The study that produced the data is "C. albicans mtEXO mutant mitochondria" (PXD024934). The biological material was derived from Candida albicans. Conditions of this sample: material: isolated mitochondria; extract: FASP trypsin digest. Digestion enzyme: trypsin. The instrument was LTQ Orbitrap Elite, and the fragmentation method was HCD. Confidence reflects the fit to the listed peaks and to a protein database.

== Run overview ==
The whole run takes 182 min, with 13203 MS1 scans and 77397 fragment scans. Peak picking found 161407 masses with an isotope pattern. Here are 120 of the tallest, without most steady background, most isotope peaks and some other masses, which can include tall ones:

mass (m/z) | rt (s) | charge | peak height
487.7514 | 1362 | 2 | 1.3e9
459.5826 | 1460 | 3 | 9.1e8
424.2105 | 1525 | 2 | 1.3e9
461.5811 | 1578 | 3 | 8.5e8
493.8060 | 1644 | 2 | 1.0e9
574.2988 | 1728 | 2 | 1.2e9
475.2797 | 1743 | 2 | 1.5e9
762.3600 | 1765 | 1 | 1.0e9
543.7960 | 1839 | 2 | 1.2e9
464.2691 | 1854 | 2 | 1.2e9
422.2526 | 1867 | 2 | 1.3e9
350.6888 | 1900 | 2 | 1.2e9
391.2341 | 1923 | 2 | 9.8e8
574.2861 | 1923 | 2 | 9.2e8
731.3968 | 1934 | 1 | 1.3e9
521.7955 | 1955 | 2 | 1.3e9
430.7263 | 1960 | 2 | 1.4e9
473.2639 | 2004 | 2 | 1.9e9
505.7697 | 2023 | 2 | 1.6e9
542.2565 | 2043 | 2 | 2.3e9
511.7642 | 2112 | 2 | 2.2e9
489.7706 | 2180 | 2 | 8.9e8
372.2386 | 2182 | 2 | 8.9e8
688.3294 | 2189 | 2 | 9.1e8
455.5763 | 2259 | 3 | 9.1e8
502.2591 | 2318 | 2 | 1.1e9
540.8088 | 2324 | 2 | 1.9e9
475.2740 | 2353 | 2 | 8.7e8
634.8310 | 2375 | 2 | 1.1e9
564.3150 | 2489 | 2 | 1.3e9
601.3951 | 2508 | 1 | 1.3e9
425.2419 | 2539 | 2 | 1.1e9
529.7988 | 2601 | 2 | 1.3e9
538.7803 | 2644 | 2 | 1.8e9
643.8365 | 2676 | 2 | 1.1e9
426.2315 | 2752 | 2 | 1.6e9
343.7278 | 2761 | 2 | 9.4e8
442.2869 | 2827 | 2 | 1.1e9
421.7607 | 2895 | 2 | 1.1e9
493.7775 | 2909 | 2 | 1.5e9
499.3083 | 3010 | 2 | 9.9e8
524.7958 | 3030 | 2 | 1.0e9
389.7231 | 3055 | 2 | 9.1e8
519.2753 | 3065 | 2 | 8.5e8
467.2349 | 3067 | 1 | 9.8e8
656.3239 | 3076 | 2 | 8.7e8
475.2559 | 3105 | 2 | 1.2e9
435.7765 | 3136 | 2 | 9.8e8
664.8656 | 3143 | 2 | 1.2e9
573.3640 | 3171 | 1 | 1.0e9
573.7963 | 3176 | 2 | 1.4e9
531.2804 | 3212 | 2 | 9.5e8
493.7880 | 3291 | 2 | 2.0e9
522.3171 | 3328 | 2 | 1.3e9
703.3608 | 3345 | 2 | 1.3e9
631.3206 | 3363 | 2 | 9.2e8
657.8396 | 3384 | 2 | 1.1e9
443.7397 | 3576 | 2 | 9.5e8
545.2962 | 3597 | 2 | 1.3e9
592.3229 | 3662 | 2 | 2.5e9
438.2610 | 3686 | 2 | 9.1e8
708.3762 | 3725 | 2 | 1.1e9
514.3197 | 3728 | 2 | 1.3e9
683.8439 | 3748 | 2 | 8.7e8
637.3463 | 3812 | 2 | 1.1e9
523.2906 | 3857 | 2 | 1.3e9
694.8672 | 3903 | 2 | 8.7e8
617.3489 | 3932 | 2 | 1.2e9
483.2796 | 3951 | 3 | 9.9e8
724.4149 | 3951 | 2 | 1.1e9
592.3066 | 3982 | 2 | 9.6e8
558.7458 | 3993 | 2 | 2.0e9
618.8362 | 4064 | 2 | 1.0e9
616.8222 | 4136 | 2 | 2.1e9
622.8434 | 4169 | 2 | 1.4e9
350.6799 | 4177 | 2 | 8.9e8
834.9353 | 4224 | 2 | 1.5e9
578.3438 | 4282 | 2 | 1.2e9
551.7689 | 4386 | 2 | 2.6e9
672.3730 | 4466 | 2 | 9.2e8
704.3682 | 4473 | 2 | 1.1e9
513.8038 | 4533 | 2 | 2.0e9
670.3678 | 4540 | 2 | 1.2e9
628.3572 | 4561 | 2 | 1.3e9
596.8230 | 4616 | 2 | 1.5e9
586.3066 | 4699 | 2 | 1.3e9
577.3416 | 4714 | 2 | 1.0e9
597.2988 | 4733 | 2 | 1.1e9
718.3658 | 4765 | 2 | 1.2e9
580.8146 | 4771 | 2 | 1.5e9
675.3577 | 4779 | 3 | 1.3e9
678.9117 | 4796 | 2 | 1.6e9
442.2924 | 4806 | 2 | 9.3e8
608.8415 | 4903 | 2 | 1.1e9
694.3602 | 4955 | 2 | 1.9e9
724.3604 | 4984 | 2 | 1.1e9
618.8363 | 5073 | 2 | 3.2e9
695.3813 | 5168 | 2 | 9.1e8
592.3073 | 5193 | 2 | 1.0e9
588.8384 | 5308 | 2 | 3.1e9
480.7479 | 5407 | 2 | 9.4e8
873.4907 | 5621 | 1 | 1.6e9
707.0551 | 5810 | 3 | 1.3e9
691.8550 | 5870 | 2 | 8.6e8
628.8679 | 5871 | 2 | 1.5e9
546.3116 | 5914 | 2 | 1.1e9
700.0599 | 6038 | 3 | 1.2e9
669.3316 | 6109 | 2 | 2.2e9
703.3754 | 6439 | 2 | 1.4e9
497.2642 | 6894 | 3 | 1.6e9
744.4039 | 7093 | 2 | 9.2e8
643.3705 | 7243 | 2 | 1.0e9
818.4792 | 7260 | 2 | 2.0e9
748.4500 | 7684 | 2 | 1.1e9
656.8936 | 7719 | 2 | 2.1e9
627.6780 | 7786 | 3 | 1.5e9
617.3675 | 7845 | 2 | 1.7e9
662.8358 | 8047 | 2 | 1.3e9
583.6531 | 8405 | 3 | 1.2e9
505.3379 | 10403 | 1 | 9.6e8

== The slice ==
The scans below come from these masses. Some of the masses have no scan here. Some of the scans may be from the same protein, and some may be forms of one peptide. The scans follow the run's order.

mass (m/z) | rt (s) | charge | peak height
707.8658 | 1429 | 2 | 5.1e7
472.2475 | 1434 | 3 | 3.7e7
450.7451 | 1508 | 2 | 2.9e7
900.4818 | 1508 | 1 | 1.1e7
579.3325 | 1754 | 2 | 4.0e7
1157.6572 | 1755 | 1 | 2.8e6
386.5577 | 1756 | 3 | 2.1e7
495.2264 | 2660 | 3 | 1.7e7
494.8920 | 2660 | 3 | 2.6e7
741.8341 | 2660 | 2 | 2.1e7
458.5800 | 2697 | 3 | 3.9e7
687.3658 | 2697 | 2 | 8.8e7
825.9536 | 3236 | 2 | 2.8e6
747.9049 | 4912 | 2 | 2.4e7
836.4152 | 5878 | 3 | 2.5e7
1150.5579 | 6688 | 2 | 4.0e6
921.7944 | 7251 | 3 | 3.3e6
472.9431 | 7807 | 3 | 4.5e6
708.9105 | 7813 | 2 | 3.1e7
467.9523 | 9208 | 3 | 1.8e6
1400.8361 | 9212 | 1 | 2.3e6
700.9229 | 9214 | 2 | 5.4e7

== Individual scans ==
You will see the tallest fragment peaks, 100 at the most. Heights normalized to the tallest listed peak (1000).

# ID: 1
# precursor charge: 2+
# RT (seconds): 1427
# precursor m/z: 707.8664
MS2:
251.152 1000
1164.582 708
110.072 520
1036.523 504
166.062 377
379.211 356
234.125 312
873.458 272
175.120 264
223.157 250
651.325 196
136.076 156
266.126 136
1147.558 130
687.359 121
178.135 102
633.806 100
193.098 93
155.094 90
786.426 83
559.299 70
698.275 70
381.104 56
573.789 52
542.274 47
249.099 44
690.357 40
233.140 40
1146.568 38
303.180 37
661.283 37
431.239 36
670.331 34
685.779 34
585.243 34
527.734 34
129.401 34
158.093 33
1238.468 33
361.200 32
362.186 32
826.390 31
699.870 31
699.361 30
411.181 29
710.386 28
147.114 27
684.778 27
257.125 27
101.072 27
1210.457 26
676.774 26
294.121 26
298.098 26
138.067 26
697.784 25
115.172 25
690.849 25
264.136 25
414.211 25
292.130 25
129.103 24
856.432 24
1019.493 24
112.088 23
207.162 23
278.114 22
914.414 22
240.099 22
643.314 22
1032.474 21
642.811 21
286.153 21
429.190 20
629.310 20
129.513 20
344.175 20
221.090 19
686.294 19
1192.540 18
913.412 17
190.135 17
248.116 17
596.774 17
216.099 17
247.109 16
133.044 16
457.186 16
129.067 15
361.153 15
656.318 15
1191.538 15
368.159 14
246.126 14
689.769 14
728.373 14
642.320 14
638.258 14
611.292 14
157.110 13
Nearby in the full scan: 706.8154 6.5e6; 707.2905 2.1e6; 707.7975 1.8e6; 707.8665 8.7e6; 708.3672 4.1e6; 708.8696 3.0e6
Peaks accounted for: y1 (175.120) | y2 (303.180) | y3 (431.239) | y4 (559.299) | y5 (687.359) | y6 (786.426) | y7 (873.458) | y8 (1036.523) | y9 (1164.582) | y10^2 (651.325) | b2 (251.152) | b3 (379.211) | b4 (542.274) | b5 (629.310) | b6 (728.373) | b7 (856.432) | y1-H2O (157.110) | y1-NH3 (158.093) | y2-NH3 (286.153) | y3-NH3 (414.211) | y5-NH3 (670.331) | y8-NH3 (1019.493) | y9-H2O (1146.568) | y9-NH3 (1147.558) | y9-H2O^2 (573.789) | y10-H2O^2 (642.320) | y10-NH3^2 (642.811) | b2-H2O (233.140) | b3-H2O (361.200) | b3-NH3 (362.186) | b5-H2O (611.292) | a2 (223.157) | prec-NH3^2 (699.361) | int(QQ) (257.125) | int(QY-CO) (264.136) | int(HQ) (266.126) | int(QY) (292.130) | int(HQY) (429.190) | Imm-Q (101.072) | Imm-H (110.072) | Imm-R-NH3 (112.088) | Imm-Y (136.076) | y10-NH3^2 iso1 (643.314)
Rank 1: LHQYSVQQQQR (confidence 0.99)
Source protein: Trans-hexaprenyltranstransferase (CAALFM_CR00570WA, A0A1D8PRR4)

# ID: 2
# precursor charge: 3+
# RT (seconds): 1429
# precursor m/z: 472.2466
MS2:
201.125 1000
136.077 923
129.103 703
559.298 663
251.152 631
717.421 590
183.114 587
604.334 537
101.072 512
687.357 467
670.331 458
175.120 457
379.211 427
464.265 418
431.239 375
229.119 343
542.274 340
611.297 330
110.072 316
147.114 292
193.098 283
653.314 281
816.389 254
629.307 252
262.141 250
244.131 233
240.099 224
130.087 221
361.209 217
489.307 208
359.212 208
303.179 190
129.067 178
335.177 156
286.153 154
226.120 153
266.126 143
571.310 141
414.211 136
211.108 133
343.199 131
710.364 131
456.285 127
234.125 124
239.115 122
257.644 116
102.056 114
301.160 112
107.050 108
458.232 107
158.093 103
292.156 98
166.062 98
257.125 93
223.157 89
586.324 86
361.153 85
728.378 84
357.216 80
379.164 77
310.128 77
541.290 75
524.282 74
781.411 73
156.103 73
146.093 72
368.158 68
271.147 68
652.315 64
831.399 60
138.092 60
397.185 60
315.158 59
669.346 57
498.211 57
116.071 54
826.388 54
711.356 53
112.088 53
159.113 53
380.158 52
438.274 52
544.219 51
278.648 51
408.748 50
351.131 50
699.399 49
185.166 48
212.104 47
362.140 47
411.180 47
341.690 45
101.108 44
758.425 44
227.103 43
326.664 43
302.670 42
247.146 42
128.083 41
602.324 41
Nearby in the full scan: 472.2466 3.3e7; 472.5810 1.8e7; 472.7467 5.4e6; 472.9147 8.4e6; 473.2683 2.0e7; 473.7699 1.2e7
The same neutral mass as scan 1, in a different charge state and at about the same time. Shared peaks include that scan's b4, b5, b6, y1, y2, y3, y4 and y5.
Peaks accounted for: y1 (175.120) | y2 (303.179) | y3 (431.239) | y4 (559.298) | y5 (687.357) | b2 (251.152) | b3 (379.211) | b4 (542.274) | b5 (629.307) | b5^2 (315.158) | b6 (728.378) | y1-NH3 (158.093) | y2-NH3 (286.153) | y3-NH3 (414.211) | y4-H2O (541.290) | y5-NH3 (670.331) | b5-H2O (611.297) | b6-H2O (710.364) | b6-NH3 (711.356) | a2 (223.157) | int(QYS-H2O) (361.153) | int(QYS) (379.164) | Imm-Q (101.072) | Imm-H (110.072) | Imm-R-NH3 (112.088) | Imm-Y (136.077)
Rank 1: LHQYSVQQQQR (confidence 0.99)
Source protein: Trans-hexaprenyltranstransferase (CAALFM_CR00570WA, A0A1D8PRR4)

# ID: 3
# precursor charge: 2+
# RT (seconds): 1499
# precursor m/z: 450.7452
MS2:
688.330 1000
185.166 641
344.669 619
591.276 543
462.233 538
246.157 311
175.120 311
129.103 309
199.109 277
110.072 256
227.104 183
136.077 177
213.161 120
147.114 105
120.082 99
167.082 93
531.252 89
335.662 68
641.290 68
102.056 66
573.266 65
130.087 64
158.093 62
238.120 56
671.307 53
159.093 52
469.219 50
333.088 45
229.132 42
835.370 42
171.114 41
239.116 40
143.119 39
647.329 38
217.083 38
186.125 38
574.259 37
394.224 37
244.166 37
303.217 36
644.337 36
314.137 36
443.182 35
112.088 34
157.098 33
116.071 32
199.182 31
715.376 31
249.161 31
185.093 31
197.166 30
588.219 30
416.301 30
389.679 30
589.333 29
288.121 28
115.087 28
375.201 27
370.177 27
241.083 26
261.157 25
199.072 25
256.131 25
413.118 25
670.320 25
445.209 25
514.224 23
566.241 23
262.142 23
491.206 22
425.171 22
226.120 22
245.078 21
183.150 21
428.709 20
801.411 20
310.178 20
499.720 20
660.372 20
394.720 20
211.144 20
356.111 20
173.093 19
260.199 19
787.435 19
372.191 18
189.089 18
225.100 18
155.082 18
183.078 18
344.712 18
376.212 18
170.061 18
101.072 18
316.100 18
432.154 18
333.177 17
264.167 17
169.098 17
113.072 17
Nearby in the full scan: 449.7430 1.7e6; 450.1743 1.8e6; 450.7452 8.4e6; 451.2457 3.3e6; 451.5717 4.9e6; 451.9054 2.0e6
Peaks accounted for: y1 (175.120) | y2 (246.157) | y3 (375.201) | y4 (462.233) | y5 (591.276) | y6 (688.330) | y6^2 (344.669) | y7 (801.411) | b2 (213.161) | y1-NH3 (158.093) | y2-NH3 (229.132) | y4-NH3 (445.209) | y5-H2O (573.266) | y6-H2O (670.320) | y6-NH3 (671.307) | y6-H2O^2 (335.662) | a2 (185.166) | int(LP-CO) (183.150) | int(ES-CO) (189.089) | int(ES-H2O) (199.072) | int(PE-CO) (199.109) | int(LP) (211.144) | int(ES) (217.083) | int(PE) (227.104) | int(SEA) (288.121) | int(PES) (314.137) | int(PESE) (443.182) | Imm-E (102.056) | Imm-R-NH3 (112.088)
Rank 1: VLPESEAR (confidence 0.99)
Source protein: Trans-hexaprenyltranstransferase (CAALFM_CR00570WA, A0A1D8PRR4)

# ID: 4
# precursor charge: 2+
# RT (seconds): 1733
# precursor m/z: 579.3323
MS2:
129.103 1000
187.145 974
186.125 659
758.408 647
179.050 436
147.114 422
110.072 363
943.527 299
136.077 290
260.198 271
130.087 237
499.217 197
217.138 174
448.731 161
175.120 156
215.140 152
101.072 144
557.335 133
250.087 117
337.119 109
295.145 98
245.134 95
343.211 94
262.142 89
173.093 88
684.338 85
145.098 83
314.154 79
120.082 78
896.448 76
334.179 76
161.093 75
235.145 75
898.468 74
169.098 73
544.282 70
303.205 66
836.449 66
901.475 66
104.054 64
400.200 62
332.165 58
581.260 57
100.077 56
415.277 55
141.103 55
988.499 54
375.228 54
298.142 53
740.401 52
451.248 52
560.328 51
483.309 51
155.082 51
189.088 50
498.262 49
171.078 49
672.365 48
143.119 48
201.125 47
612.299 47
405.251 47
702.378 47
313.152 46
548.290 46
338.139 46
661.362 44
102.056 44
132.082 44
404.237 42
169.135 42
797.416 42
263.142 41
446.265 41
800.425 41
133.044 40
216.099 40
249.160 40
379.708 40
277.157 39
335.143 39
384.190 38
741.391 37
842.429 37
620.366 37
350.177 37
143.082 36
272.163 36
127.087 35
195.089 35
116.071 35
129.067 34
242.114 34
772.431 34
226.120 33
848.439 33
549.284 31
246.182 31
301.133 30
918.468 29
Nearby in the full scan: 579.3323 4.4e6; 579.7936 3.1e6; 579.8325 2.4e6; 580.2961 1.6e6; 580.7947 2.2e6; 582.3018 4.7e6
Peaks accounted for: y1 (147.114) | y2 (260.198) | y3 (375.228) | y4 (446.265) | y6 (661.362) | y7 (758.408) | y7^2 (379.708) | y9 (943.527) | b2 (215.140) | b3 (272.163) | b5^2 (249.160) | b9 (898.468) | y1-H2O (129.103) | y1-NH3 (130.087) | y7-H2O (740.401) | a2 (187.145) | int(PSQ) (313.152) | int(PSQA) (384.190) | int(PSQAD) (499.217) | int(PSQADL) (612.299) | Imm-Q (101.072)
Rank 1: TIGKPSQADLK (confidence 0.99)
Source protein: Trans-hexaprenyltranstransferase (CAALFM_CR00570WA, A0A1D8PRR4)

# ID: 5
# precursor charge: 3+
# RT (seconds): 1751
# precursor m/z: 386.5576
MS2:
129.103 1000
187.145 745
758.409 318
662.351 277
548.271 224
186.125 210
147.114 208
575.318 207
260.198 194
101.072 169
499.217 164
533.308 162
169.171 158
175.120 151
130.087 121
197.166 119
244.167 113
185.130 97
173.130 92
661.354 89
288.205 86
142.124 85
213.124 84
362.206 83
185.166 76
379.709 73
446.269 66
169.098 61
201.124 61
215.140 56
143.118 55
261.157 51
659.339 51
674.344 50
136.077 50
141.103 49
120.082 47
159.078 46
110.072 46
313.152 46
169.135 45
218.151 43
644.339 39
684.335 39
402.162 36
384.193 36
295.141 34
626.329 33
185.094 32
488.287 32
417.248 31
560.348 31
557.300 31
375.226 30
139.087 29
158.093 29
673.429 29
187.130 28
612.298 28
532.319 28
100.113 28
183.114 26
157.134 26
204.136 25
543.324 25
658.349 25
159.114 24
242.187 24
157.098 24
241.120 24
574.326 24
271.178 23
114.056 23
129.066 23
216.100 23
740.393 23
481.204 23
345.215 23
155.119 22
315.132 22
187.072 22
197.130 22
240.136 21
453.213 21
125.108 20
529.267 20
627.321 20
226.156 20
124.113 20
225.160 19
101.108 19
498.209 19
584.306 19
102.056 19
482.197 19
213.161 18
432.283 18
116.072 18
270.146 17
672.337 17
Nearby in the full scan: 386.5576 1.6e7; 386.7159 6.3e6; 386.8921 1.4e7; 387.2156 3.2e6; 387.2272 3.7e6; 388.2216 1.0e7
Same neutral mass as scan 4, in a different charge state and at about the same time. Recurring here: scan 4's b2, y1, y2, y3, y6, y7 and y7^2.
Peaks accounted for: y1 (147.114) | y2 (260.198) | y3 (375.226) | y5 (574.326) | y6 (661.354) | y7 (758.409) | y7^2 (379.709) | b2 (215.140) | y1-H2O (129.103) | y1-NH3 (130.087) | y2-H2O (242.187) | y5-NH3 (557.300) | y7-H2O (740.393) | b2-H2O (197.130) | a2 (187.145) | a3 (244.167) | int(PSQ-H2O) (295.141) | int(PSQ) (313.152) | int(QAD) (315.132) | int(PSQA) (384.193) | int(SQAD) (402.162) | int(PSQAD) (499.217) | int(PSQADL) (612.298) | Imm-Q (101.072) | Imm-K (101.108)
Rank 1: TIGKPSQADLK (confidence 0.99)
Source protein: Trans-hexaprenyltranstransferase (CAALFM_CR00570WA, A0A1D8PRR4)

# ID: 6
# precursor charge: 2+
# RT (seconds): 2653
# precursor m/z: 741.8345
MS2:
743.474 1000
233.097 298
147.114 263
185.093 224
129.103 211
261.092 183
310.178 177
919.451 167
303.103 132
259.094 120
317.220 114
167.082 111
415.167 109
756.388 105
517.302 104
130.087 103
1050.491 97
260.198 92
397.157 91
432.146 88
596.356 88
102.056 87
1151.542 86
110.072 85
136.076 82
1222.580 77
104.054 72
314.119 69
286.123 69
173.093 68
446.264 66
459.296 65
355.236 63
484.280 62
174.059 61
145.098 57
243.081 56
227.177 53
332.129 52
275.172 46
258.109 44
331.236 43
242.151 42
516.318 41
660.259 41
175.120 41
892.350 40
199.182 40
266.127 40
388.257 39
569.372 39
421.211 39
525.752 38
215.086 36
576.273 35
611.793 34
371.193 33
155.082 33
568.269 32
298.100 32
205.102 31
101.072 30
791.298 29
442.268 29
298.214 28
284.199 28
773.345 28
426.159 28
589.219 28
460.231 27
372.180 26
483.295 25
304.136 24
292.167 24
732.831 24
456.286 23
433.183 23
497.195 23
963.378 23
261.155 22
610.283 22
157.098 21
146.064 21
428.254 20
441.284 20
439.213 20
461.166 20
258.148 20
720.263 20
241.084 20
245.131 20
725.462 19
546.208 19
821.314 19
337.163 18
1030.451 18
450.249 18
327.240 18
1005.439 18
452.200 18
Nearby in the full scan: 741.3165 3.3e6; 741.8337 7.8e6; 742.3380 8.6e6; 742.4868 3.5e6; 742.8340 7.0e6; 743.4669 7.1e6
Peaks accounted for: y1 (147.114) | y2 (260.198) | y3 (331.236) | y4 (459.296) | y5 (596.356) | y6 (756.388) | y7 (919.451) | y7^2 (460.231) | y8 (1050.491) | y8^2 (525.752) | y9 (1151.542) | y9^2 (576.273) | y10 (1222.580) | y10^2 (611.793) | b2 (261.092) | b3 (332.129) | y1-H2O (129.103) | y1-NH3 (130.087) | y4-H2O (441.284) | y4-NH3 (442.268) | b2-H2O (243.081) | b3-H2O (314.119) | b4-H2O (415.167) | b5-H2O (546.208) | a1 (102.056) | a2 (233.097) | a3 (304.136) | prec-H2O^2 (732.831) | int(HQA) (337.163) | int(C(+57.02)HQ) (426.159) | int(HQAL) (450.249) | int(YC(+57.02)H) (461.166) | int(C(+57.02)HQA) (497.195) | int(YC(+57.02)HQ) (589.219) | Imm-Q (101.072) | Imm-M (104.054) | Imm-H (110.072) | Imm-Y (136.076)
Rank 1: EMATMYC(+57.02)HQALK (confidence 0.99)
Source protein: Trans-hexaprenyltranstransferase (CAALFM_CR00570WA, A0A1D8PRR4)

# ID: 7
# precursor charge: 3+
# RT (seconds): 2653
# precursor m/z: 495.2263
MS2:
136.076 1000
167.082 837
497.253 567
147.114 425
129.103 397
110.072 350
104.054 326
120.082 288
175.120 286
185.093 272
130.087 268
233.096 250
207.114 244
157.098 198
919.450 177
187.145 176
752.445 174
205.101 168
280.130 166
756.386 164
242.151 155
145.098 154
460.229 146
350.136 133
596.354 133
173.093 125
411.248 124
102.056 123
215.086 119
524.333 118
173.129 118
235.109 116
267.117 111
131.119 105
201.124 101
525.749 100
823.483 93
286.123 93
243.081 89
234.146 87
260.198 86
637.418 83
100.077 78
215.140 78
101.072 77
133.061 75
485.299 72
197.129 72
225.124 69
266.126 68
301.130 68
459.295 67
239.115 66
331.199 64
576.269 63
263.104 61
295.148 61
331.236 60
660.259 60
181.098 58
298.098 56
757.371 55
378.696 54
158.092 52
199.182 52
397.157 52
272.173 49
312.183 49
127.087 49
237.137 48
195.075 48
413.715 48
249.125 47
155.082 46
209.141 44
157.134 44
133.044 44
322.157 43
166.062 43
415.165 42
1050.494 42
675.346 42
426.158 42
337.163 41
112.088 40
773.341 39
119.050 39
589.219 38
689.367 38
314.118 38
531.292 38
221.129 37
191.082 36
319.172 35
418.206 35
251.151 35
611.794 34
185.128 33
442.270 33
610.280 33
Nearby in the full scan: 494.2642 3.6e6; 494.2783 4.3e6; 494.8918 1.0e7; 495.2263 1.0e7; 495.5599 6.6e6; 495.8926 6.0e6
Peaks accounted for: y1 (147.114) | y2 (260.198) | y3 (331.236) | y4 (459.295) | y5 (596.354) | y6 (756.386) | y6^2 (378.696) | y7 (919.450) | y7^2 (460.229) | y8 (1050.494) | y8^2 (525.749) | y9^2 (576.269) | y10^2 (611.794) | y1-H2O (129.103) | y1-NH3 (130.087) | y4-NH3 (442.270) | b2-H2O (243.081) | b3-H2O (314.118) | b4-H2O (415.165) | a1 (102.056) | a2 (233.096) | int(HQA) (337.163) | int(C(+57.02)HQ) (426.158) | int(YC(+57.02)HQ) (589.219) | Imm-Q (101.072) | Imm-M (104.054) | Imm-H (110.072) | Imm-C(cam) (133.044) | Imm-Y (136.076)
Rank 1: EMATMYC(+57.02)HQALK via the M+1 peak (confidence 0.99)
Source protein: Trans-hexaprenyltranstransferase (CAALFM_CR00570WA, A0A1D8PRR4)

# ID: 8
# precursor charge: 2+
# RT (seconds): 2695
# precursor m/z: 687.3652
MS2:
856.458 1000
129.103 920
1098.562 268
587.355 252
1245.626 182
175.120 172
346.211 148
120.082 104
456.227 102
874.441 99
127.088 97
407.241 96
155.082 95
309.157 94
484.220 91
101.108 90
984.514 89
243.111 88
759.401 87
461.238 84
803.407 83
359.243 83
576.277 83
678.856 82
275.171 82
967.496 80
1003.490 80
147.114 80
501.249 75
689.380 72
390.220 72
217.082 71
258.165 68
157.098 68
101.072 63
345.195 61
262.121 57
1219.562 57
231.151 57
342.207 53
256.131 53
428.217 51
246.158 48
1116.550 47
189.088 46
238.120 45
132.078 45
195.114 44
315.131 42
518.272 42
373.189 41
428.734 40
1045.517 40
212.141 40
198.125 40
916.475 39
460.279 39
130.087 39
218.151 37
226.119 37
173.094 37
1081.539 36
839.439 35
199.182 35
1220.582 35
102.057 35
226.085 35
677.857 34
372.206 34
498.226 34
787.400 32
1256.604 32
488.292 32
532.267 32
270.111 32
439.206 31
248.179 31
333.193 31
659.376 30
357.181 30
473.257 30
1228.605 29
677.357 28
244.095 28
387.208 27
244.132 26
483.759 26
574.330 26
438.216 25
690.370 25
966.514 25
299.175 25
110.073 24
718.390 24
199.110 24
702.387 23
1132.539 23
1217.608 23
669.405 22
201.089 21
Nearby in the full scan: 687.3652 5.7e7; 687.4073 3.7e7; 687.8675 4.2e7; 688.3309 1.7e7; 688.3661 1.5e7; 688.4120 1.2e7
Peaks accounted for: y1 (175.120) | y2 (246.158) | y3 (359.243) | y4 (488.292) | y5 (587.355) | y6 (702.387) | y7 (759.401) | y8 (856.458) | y8^2 (428.734) | y9 (984.514) | y10 (1098.562) | y11 (1245.626) | b3 (390.220) | b4 (518.272) | y8-NH3 (839.439) | y9-H2O (966.514) | y9-NH3 (967.496) | y9-H2O^2 (483.759) | y10-NH3 (1081.539) | y11-NH3 (1228.605) | b2-H2O (258.165) | b3-H2O (372.206) | b3-NH3 (373.189) | b4-NH3 (501.249) | a1 (101.108) | a2 (248.179) | prec-NH3^2 (678.856) | int(PG-CO) (127.088) | int(PG) (155.082) | int(QP-CO) (198.125) | int(QP) (226.119) | int(NQ) (243.111) | int(FN) (262.121) | int(PGD) (270.111) | int(VEI) (342.207) | int(PGDVE) (498.226) | Imm-Q (101.072) | Imm-E (102.057) | Imm-F (120.082)
Rank 1: KFNQPGDVEIAR (confidence 0.99)
Source protein: Trans-hexaprenyltranstransferase (CAALFM_CR00570WA, A0A1D8PRR4)
Likely interfering peptide: GVSEEANLNETGR [z=2] - b2 (157.098) | b3 (244.132) | y3 (333.193) | y5 (576.277) | y7 (803.407) | y8 (874.441) | y9 (1003.490) | y11 (1219.562)

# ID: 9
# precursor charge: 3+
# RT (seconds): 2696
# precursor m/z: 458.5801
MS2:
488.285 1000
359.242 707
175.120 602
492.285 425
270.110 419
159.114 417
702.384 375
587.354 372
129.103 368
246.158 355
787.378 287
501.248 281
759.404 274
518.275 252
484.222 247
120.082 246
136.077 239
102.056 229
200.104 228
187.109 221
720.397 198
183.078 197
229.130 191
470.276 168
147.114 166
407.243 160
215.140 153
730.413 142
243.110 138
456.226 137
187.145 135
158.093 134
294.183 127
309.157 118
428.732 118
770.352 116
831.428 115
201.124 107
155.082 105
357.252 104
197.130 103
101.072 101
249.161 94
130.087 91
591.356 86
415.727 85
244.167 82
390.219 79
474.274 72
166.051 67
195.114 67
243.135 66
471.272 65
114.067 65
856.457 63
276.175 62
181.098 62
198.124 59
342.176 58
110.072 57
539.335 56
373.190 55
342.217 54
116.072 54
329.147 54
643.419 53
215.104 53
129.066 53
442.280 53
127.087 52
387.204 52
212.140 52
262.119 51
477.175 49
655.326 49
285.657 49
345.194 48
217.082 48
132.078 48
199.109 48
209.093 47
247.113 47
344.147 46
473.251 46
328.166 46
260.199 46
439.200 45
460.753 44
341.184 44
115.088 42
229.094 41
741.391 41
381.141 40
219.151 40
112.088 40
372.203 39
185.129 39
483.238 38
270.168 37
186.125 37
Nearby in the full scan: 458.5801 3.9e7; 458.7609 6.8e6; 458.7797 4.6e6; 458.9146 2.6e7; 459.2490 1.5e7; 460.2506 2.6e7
Same neutral mass as scan 8, in a different charge state and at about the same time. Recurring here: scan 8's y2, y3, y4, y5, y6, y7, y8 and y8^2.
Peaks accounted for: y1 (175.120) | y2 (246.158) | y3 (359.242) | y4 (488.285) | y5 (587.354) | y5^2 (294.183) | y6 (702.384) | y7 (759.404) | y8 (856.457) | y8^2 (428.732) | b2 (276.175) | b3 (390.219) | b4 (518.275) | b7 (787.378) | y1-NH3 (158.093) | y2-NH3 (229.130) | y3-NH3 (342.217) | y4-H2O (470.276) | y7-H2O (741.391) | b3-H2O (372.203) | b3-NH3 (373.190) | b4-NH3 (501.248) | b6-NH3 (655.326) | b6-NH3^2 (328.166) | b7-NH3 (770.352) | int(PG-CO) (127.087) | int(PG) (155.082) | int(IA) (185.129) | int(DV-CO) (187.109) | int(DV) (215.104) | int(EI-CO) (215.140) | int(NQ) (243.110) | int(EI) (243.135) | int(FN) (262.119) | int(PGD) (270.110) | int(DVE) (344.147) | Imm-Q (101.072) | Imm-E (102.056) | Imm-R-NH3 (112.088) | Imm-F (120.082)
Rank 1: KFNQPGDVEIAR (confidence 0.99)
Source protein: Trans-hexaprenyltranstransferase (CAALFM_CR00570WA, A0A1D8PRR4)

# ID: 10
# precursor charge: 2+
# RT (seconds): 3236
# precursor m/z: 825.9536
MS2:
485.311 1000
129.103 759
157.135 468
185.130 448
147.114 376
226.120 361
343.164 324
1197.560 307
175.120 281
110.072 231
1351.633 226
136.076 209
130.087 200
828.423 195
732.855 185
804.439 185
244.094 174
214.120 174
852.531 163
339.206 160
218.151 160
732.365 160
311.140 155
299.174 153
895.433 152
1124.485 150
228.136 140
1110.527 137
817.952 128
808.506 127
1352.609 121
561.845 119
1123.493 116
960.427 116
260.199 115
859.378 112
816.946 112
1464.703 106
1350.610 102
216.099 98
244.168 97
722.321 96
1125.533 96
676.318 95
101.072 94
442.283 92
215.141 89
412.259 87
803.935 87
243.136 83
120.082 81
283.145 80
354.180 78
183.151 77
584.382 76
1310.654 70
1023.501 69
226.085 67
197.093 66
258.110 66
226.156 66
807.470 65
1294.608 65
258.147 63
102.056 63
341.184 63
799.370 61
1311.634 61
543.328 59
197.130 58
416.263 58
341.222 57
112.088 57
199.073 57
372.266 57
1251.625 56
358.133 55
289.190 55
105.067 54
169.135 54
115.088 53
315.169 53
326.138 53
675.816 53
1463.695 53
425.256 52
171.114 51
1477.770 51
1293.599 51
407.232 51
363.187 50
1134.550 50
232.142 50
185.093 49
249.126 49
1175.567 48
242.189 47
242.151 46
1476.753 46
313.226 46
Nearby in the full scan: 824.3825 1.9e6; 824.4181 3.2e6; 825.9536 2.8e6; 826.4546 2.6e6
Peaks accounted for: nothing assigned
Rank 1: not identified
A peptide near this m/z would explain some peaks: AIIGGLYTHC(+57.02)GESAAK [z=2] - y1 (147.114) | b2 (185.130) | y2 (218.151) | y3 (289.190) | b5 (412.259) | y8 (859.378) | y13 (1350.610) | y14 (1463.695)

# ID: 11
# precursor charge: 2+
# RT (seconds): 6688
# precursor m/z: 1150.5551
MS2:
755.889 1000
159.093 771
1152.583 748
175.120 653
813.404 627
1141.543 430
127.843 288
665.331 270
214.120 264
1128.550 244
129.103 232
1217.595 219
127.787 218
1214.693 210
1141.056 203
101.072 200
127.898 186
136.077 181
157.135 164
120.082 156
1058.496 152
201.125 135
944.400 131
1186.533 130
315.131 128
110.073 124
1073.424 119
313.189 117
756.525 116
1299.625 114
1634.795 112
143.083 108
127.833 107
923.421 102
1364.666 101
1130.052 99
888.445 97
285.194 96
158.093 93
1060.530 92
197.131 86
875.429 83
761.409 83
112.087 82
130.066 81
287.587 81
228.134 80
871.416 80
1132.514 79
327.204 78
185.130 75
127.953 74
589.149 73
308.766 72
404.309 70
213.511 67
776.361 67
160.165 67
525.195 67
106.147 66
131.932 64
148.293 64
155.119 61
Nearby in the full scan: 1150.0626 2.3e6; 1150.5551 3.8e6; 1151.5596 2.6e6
Peaks accounted for: y1 (175.120) | y7 (944.400) | y9 (1186.533) | y10 (1299.625) | b2 (143.083) | b3 (214.120) | b4 (313.189) | y1-NH3 (158.093) | a4 (285.194) | Imm-Q (101.072) | Imm-R-NH3 (112.087) | Imm-F (120.082) | Imm-Y (136.077)
Rank 1: AAAVLSGAQDDIIENC(+57.02)YQFGR via the M+2 peak (confidence 0.80)
Source protein: Trans-hexaprenyltranstransferase (CAALFM_CR00570WA, A0A1D8PRR4), if the peptide is right

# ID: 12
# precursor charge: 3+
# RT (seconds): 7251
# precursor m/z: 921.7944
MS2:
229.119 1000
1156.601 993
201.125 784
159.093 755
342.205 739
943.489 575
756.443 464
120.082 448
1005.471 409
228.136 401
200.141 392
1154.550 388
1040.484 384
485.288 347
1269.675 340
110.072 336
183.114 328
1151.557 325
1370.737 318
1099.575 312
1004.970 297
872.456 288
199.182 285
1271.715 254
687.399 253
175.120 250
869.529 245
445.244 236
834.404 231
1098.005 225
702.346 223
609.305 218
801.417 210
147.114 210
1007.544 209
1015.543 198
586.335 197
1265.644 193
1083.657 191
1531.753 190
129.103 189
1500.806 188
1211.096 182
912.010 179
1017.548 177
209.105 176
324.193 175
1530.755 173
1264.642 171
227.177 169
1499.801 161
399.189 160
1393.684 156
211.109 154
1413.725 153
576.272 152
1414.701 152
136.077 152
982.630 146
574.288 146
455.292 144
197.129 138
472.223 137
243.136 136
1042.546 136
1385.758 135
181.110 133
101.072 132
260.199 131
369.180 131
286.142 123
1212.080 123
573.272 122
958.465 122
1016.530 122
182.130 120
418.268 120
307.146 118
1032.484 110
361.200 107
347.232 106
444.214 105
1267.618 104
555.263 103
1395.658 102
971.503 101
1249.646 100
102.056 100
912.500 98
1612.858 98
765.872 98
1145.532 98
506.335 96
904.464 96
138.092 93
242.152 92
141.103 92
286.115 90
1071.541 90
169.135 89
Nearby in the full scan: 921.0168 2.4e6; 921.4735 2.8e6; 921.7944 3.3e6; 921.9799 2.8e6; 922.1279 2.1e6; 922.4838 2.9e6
Peaks accounted for: nothing assigned
Rank 1: none found
A peptide near this m/z would explain some peaks: QVINNGMTLLGLTPVNR [z=2] - y1 (175.120) | b2 (228.136) | b9 (971.503) | y10 (1083.657) | y12 (1271.715) | y13 (1385.758) | y14 (1499.801)

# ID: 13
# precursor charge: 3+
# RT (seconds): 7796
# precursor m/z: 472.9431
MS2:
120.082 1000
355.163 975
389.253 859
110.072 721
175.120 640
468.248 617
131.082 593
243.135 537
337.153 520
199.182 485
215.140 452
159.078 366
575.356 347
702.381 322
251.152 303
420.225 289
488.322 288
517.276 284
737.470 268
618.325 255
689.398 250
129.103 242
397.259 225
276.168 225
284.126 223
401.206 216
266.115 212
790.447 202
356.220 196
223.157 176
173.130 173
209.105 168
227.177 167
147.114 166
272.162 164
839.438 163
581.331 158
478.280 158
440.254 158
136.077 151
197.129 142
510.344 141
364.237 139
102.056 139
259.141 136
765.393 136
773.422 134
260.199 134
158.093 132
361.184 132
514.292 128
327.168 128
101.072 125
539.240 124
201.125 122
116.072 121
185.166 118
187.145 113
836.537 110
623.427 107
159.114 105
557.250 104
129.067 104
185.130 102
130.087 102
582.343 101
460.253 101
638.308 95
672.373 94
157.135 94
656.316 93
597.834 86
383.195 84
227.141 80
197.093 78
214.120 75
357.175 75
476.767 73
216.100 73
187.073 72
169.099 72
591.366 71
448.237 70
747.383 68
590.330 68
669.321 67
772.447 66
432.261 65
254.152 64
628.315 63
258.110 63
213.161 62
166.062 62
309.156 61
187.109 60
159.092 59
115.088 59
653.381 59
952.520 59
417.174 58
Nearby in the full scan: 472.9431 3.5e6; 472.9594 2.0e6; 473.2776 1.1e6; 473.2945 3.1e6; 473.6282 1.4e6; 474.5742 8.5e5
Peaks accounted for: y1 (175.120) | y2 (276.168) | y3 (389.253) | y4 (488.322) | y5 (575.356) | y6 (689.398) | y7 (790.447) | b2 (159.078) | b3 (272.162) | b4 (401.206) | b5 (514.292) | y1-NH3 (158.093) | y2-NH3 (259.141) | y6-NH3 (672.373) | y7-NH3 (773.422) | b3-H2O (254.152) | b4-H2O (383.195) | a2 (131.082) | int(LEL) (356.220) | Imm-E (102.056)
Rank 1: SALELLTNSVLTR (confidence 0.99)
Source protein: Trans-hexaprenyltranstransferase (CAALFM_CR00570WA, A0A1D8PRR4)

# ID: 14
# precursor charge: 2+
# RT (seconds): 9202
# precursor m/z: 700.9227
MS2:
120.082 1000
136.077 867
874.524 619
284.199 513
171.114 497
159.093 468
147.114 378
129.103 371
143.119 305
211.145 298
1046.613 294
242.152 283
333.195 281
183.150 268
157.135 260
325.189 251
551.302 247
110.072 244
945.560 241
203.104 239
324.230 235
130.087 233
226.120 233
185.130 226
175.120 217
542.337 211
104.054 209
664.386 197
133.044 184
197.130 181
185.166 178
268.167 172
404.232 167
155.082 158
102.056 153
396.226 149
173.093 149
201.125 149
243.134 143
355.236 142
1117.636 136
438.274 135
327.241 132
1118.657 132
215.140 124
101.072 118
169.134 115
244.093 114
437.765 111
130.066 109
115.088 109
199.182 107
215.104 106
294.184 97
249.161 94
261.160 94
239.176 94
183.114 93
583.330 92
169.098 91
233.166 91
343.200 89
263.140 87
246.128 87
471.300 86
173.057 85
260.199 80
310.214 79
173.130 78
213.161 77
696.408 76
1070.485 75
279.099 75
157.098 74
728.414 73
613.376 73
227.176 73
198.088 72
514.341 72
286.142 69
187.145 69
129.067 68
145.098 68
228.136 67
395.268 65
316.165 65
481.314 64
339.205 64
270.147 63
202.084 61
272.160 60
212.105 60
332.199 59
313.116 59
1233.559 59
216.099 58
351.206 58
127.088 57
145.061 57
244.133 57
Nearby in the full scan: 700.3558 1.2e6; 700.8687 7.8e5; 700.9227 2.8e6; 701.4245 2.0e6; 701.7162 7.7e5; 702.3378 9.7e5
Peaks accounted for: y1 (147.114) | y2 (333.195) | y3 (404.232) | y4 (551.302) | y5 (664.386) | y7 (874.524) | y7^2 (437.765) | y8 (945.560) | y9 (1046.613) | b2 (171.114) | b3 (284.199) | b4 (355.236) | y1-H2O (129.103) | y1-NH3 (130.087) | y2-NH3 (316.165) | b5-H2O (438.274) | a2 (143.119) | a4 (327.241) | int(ATA-H2O) (226.120) | int(GLA) (242.152) | int(ATA) (244.133) | int(TAP) (270.147) | int(PIL) (324.230) | int(LFA) (332.199) | int(GLAT) (343.200) | int(APIL) (395.268) | int(PILF) (471.300) | int(PILFA) (542.337) | int(PILFAW) (728.414) | Imm-F (120.082) | Imm-W (159.093)
Rank 1: LGLATAPILFAWK (confidence 0.99)
Source protein: Trans-hexaprenyltranstransferase (CAALFM_CR00570WA, A0A1D8PRR4)

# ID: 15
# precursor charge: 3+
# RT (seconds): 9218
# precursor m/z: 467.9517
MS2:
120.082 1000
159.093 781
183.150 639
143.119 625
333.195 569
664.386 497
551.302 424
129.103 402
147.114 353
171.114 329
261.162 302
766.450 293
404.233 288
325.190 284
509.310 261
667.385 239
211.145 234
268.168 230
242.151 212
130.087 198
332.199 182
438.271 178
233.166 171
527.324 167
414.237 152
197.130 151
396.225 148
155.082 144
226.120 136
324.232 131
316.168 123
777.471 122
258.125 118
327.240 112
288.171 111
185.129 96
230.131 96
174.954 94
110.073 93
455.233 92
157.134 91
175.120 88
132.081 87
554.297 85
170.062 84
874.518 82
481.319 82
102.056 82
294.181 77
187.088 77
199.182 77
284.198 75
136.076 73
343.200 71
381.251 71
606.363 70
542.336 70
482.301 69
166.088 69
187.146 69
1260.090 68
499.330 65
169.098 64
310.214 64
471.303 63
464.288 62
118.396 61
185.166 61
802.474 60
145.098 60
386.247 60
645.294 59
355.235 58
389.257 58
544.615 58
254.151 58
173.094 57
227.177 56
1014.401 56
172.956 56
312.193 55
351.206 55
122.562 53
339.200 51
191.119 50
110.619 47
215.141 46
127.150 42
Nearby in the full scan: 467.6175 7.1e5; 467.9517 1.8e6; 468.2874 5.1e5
Peaks accounted for: y1 (147.114) | y2 (333.195) | y3 (404.233) | y4 (551.302) | y5 (664.386) | y6 (777.471) | y7 (874.518) | b2 (171.114) | b3 (284.198) | b4 (355.235) | b6 (527.324) | y1-H2O (129.103) | y1-NH3 (130.087) | y2-NH3 (316.168) | b5-H2O (438.271) | b6-H2O (509.310) | b7-H2O (606.363) | a2 (143.119) | a4 (327.240) | a6 (499.330) | int(AT-CO) (145.098) | int(AT-H2O) (155.082) | int(LA-CO) (157.134) | int(AP) (169.098) | int(AT) (173.094) | int(PI-CO) (183.150) | int(LA) (185.129) | int(IL-CO) (199.182) | int(PI) (211.145) | int(IL) (227.177) | int(AW-CO) (230.131) | int(LF-CO) (233.166) | int(GLA) (242.151) | int(AW) (258.125) | int(LF) (261.162) | int(PIL) (324.232) | int(LFA) (332.199) | int(GLAT) (343.200) | int(PILF) (471.303) | int(PILFA) (542.336) | Imm-F (120.082) | Imm-W (159.093)
Rank 1: LGLATAPILFAWK via the M+1 peak (confidence 0.99)
Source protein: Trans-hexaprenyltranstransferase (CAALFM_CR00570WA, A0A1D8PRR4)

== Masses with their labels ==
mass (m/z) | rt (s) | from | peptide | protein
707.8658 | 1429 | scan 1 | LHQYSVQQQQR | Trans-hexaprenyltranstransferase (A0A1D8PRR4)
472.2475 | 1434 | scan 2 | LHQYSVQQQQR | Trans-hexaprenyltranstransferase (A0A1D8PRR4)
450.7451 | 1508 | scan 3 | VLPESEAR | Trans-hexaprenyltranstransferase (A0A1D8PRR4)
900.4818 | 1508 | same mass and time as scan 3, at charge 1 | VLPESEAR | Trans-hexaprenyltranstransferase (A0A1D8PRR4)
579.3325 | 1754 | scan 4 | TIGKPSQADLK | Trans-hexaprenyltranstransferase (A0A1D8PRR4)
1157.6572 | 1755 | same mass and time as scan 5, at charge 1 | TIGKPSQADLK | Trans-hexaprenyltranstransferase (A0A1D8PRR4)
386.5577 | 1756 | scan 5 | TIGKPSQADLK | Trans-hexaprenyltranstransferase (A0A1D8PRR4)
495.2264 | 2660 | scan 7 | EMATMYC(+57.02)HQALK via the M+1 peak | Trans-hexaprenyltranstransferase (A0A1D8PRR4)
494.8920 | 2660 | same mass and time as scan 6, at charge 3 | EMATMYC(+57.02)HQALK | Trans-hexaprenyltranstransferase (A0A1D8PRR4)
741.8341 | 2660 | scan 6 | EMATMYC(+57.02)HQALK | Trans-hexaprenyltranstransferase (A0A1D8PRR4)
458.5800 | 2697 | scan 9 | KFNQPGDVEIAR | Trans-hexaprenyltranstransferase (A0A1D8PRR4)
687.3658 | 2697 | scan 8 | KFNQPGDVEIAR | Trans-hexaprenyltranstransferase (A0A1D8PRR4)
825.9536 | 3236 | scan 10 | unknown | -
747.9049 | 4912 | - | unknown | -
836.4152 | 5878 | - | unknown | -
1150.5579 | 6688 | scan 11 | AAAVLSGAQDDIIENC(+57.02)YQFGR via the M+2 peak (uncertain) | Trans-hexaprenyltranstransferase (A0A1D8PRR4), if the peptide is right
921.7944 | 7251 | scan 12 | unknown | -
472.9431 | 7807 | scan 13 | SALELLTNSVLTR | Trans-hexaprenyltranstransferase (A0A1D8PRR4)
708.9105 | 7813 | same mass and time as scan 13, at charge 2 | SALELLTNSVLTR | Trans-hexaprenyltranstransferase (A0A1D8PRR4)
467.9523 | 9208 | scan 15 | LGLATAPILFAWK via the M+1 peak | Trans-hexaprenyltranstransferase (A0A1D8PRR4)
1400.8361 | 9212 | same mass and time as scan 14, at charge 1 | LGLATAPILFAWK | Trans-hexaprenyltranstransferase (A0A1D8PRR4)
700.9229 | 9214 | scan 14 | LGLATAPILFAWK | Trans-hexaprenyltranstransferase (A0A1D8PRR4)

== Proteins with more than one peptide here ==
- Scans 1, 2, 3, 4, 5, 6, 7, 8, 9, 13, 14 and 15: 7 peptides of Trans-hexaprenyltranstransferase (CAALFM_CR00570WA, A0A1D8PRR4). These scans cover residues 314-324, 413-436, 448-459, 473-484 and 488-508 of its 510 residues. Scan 11 may belong here too.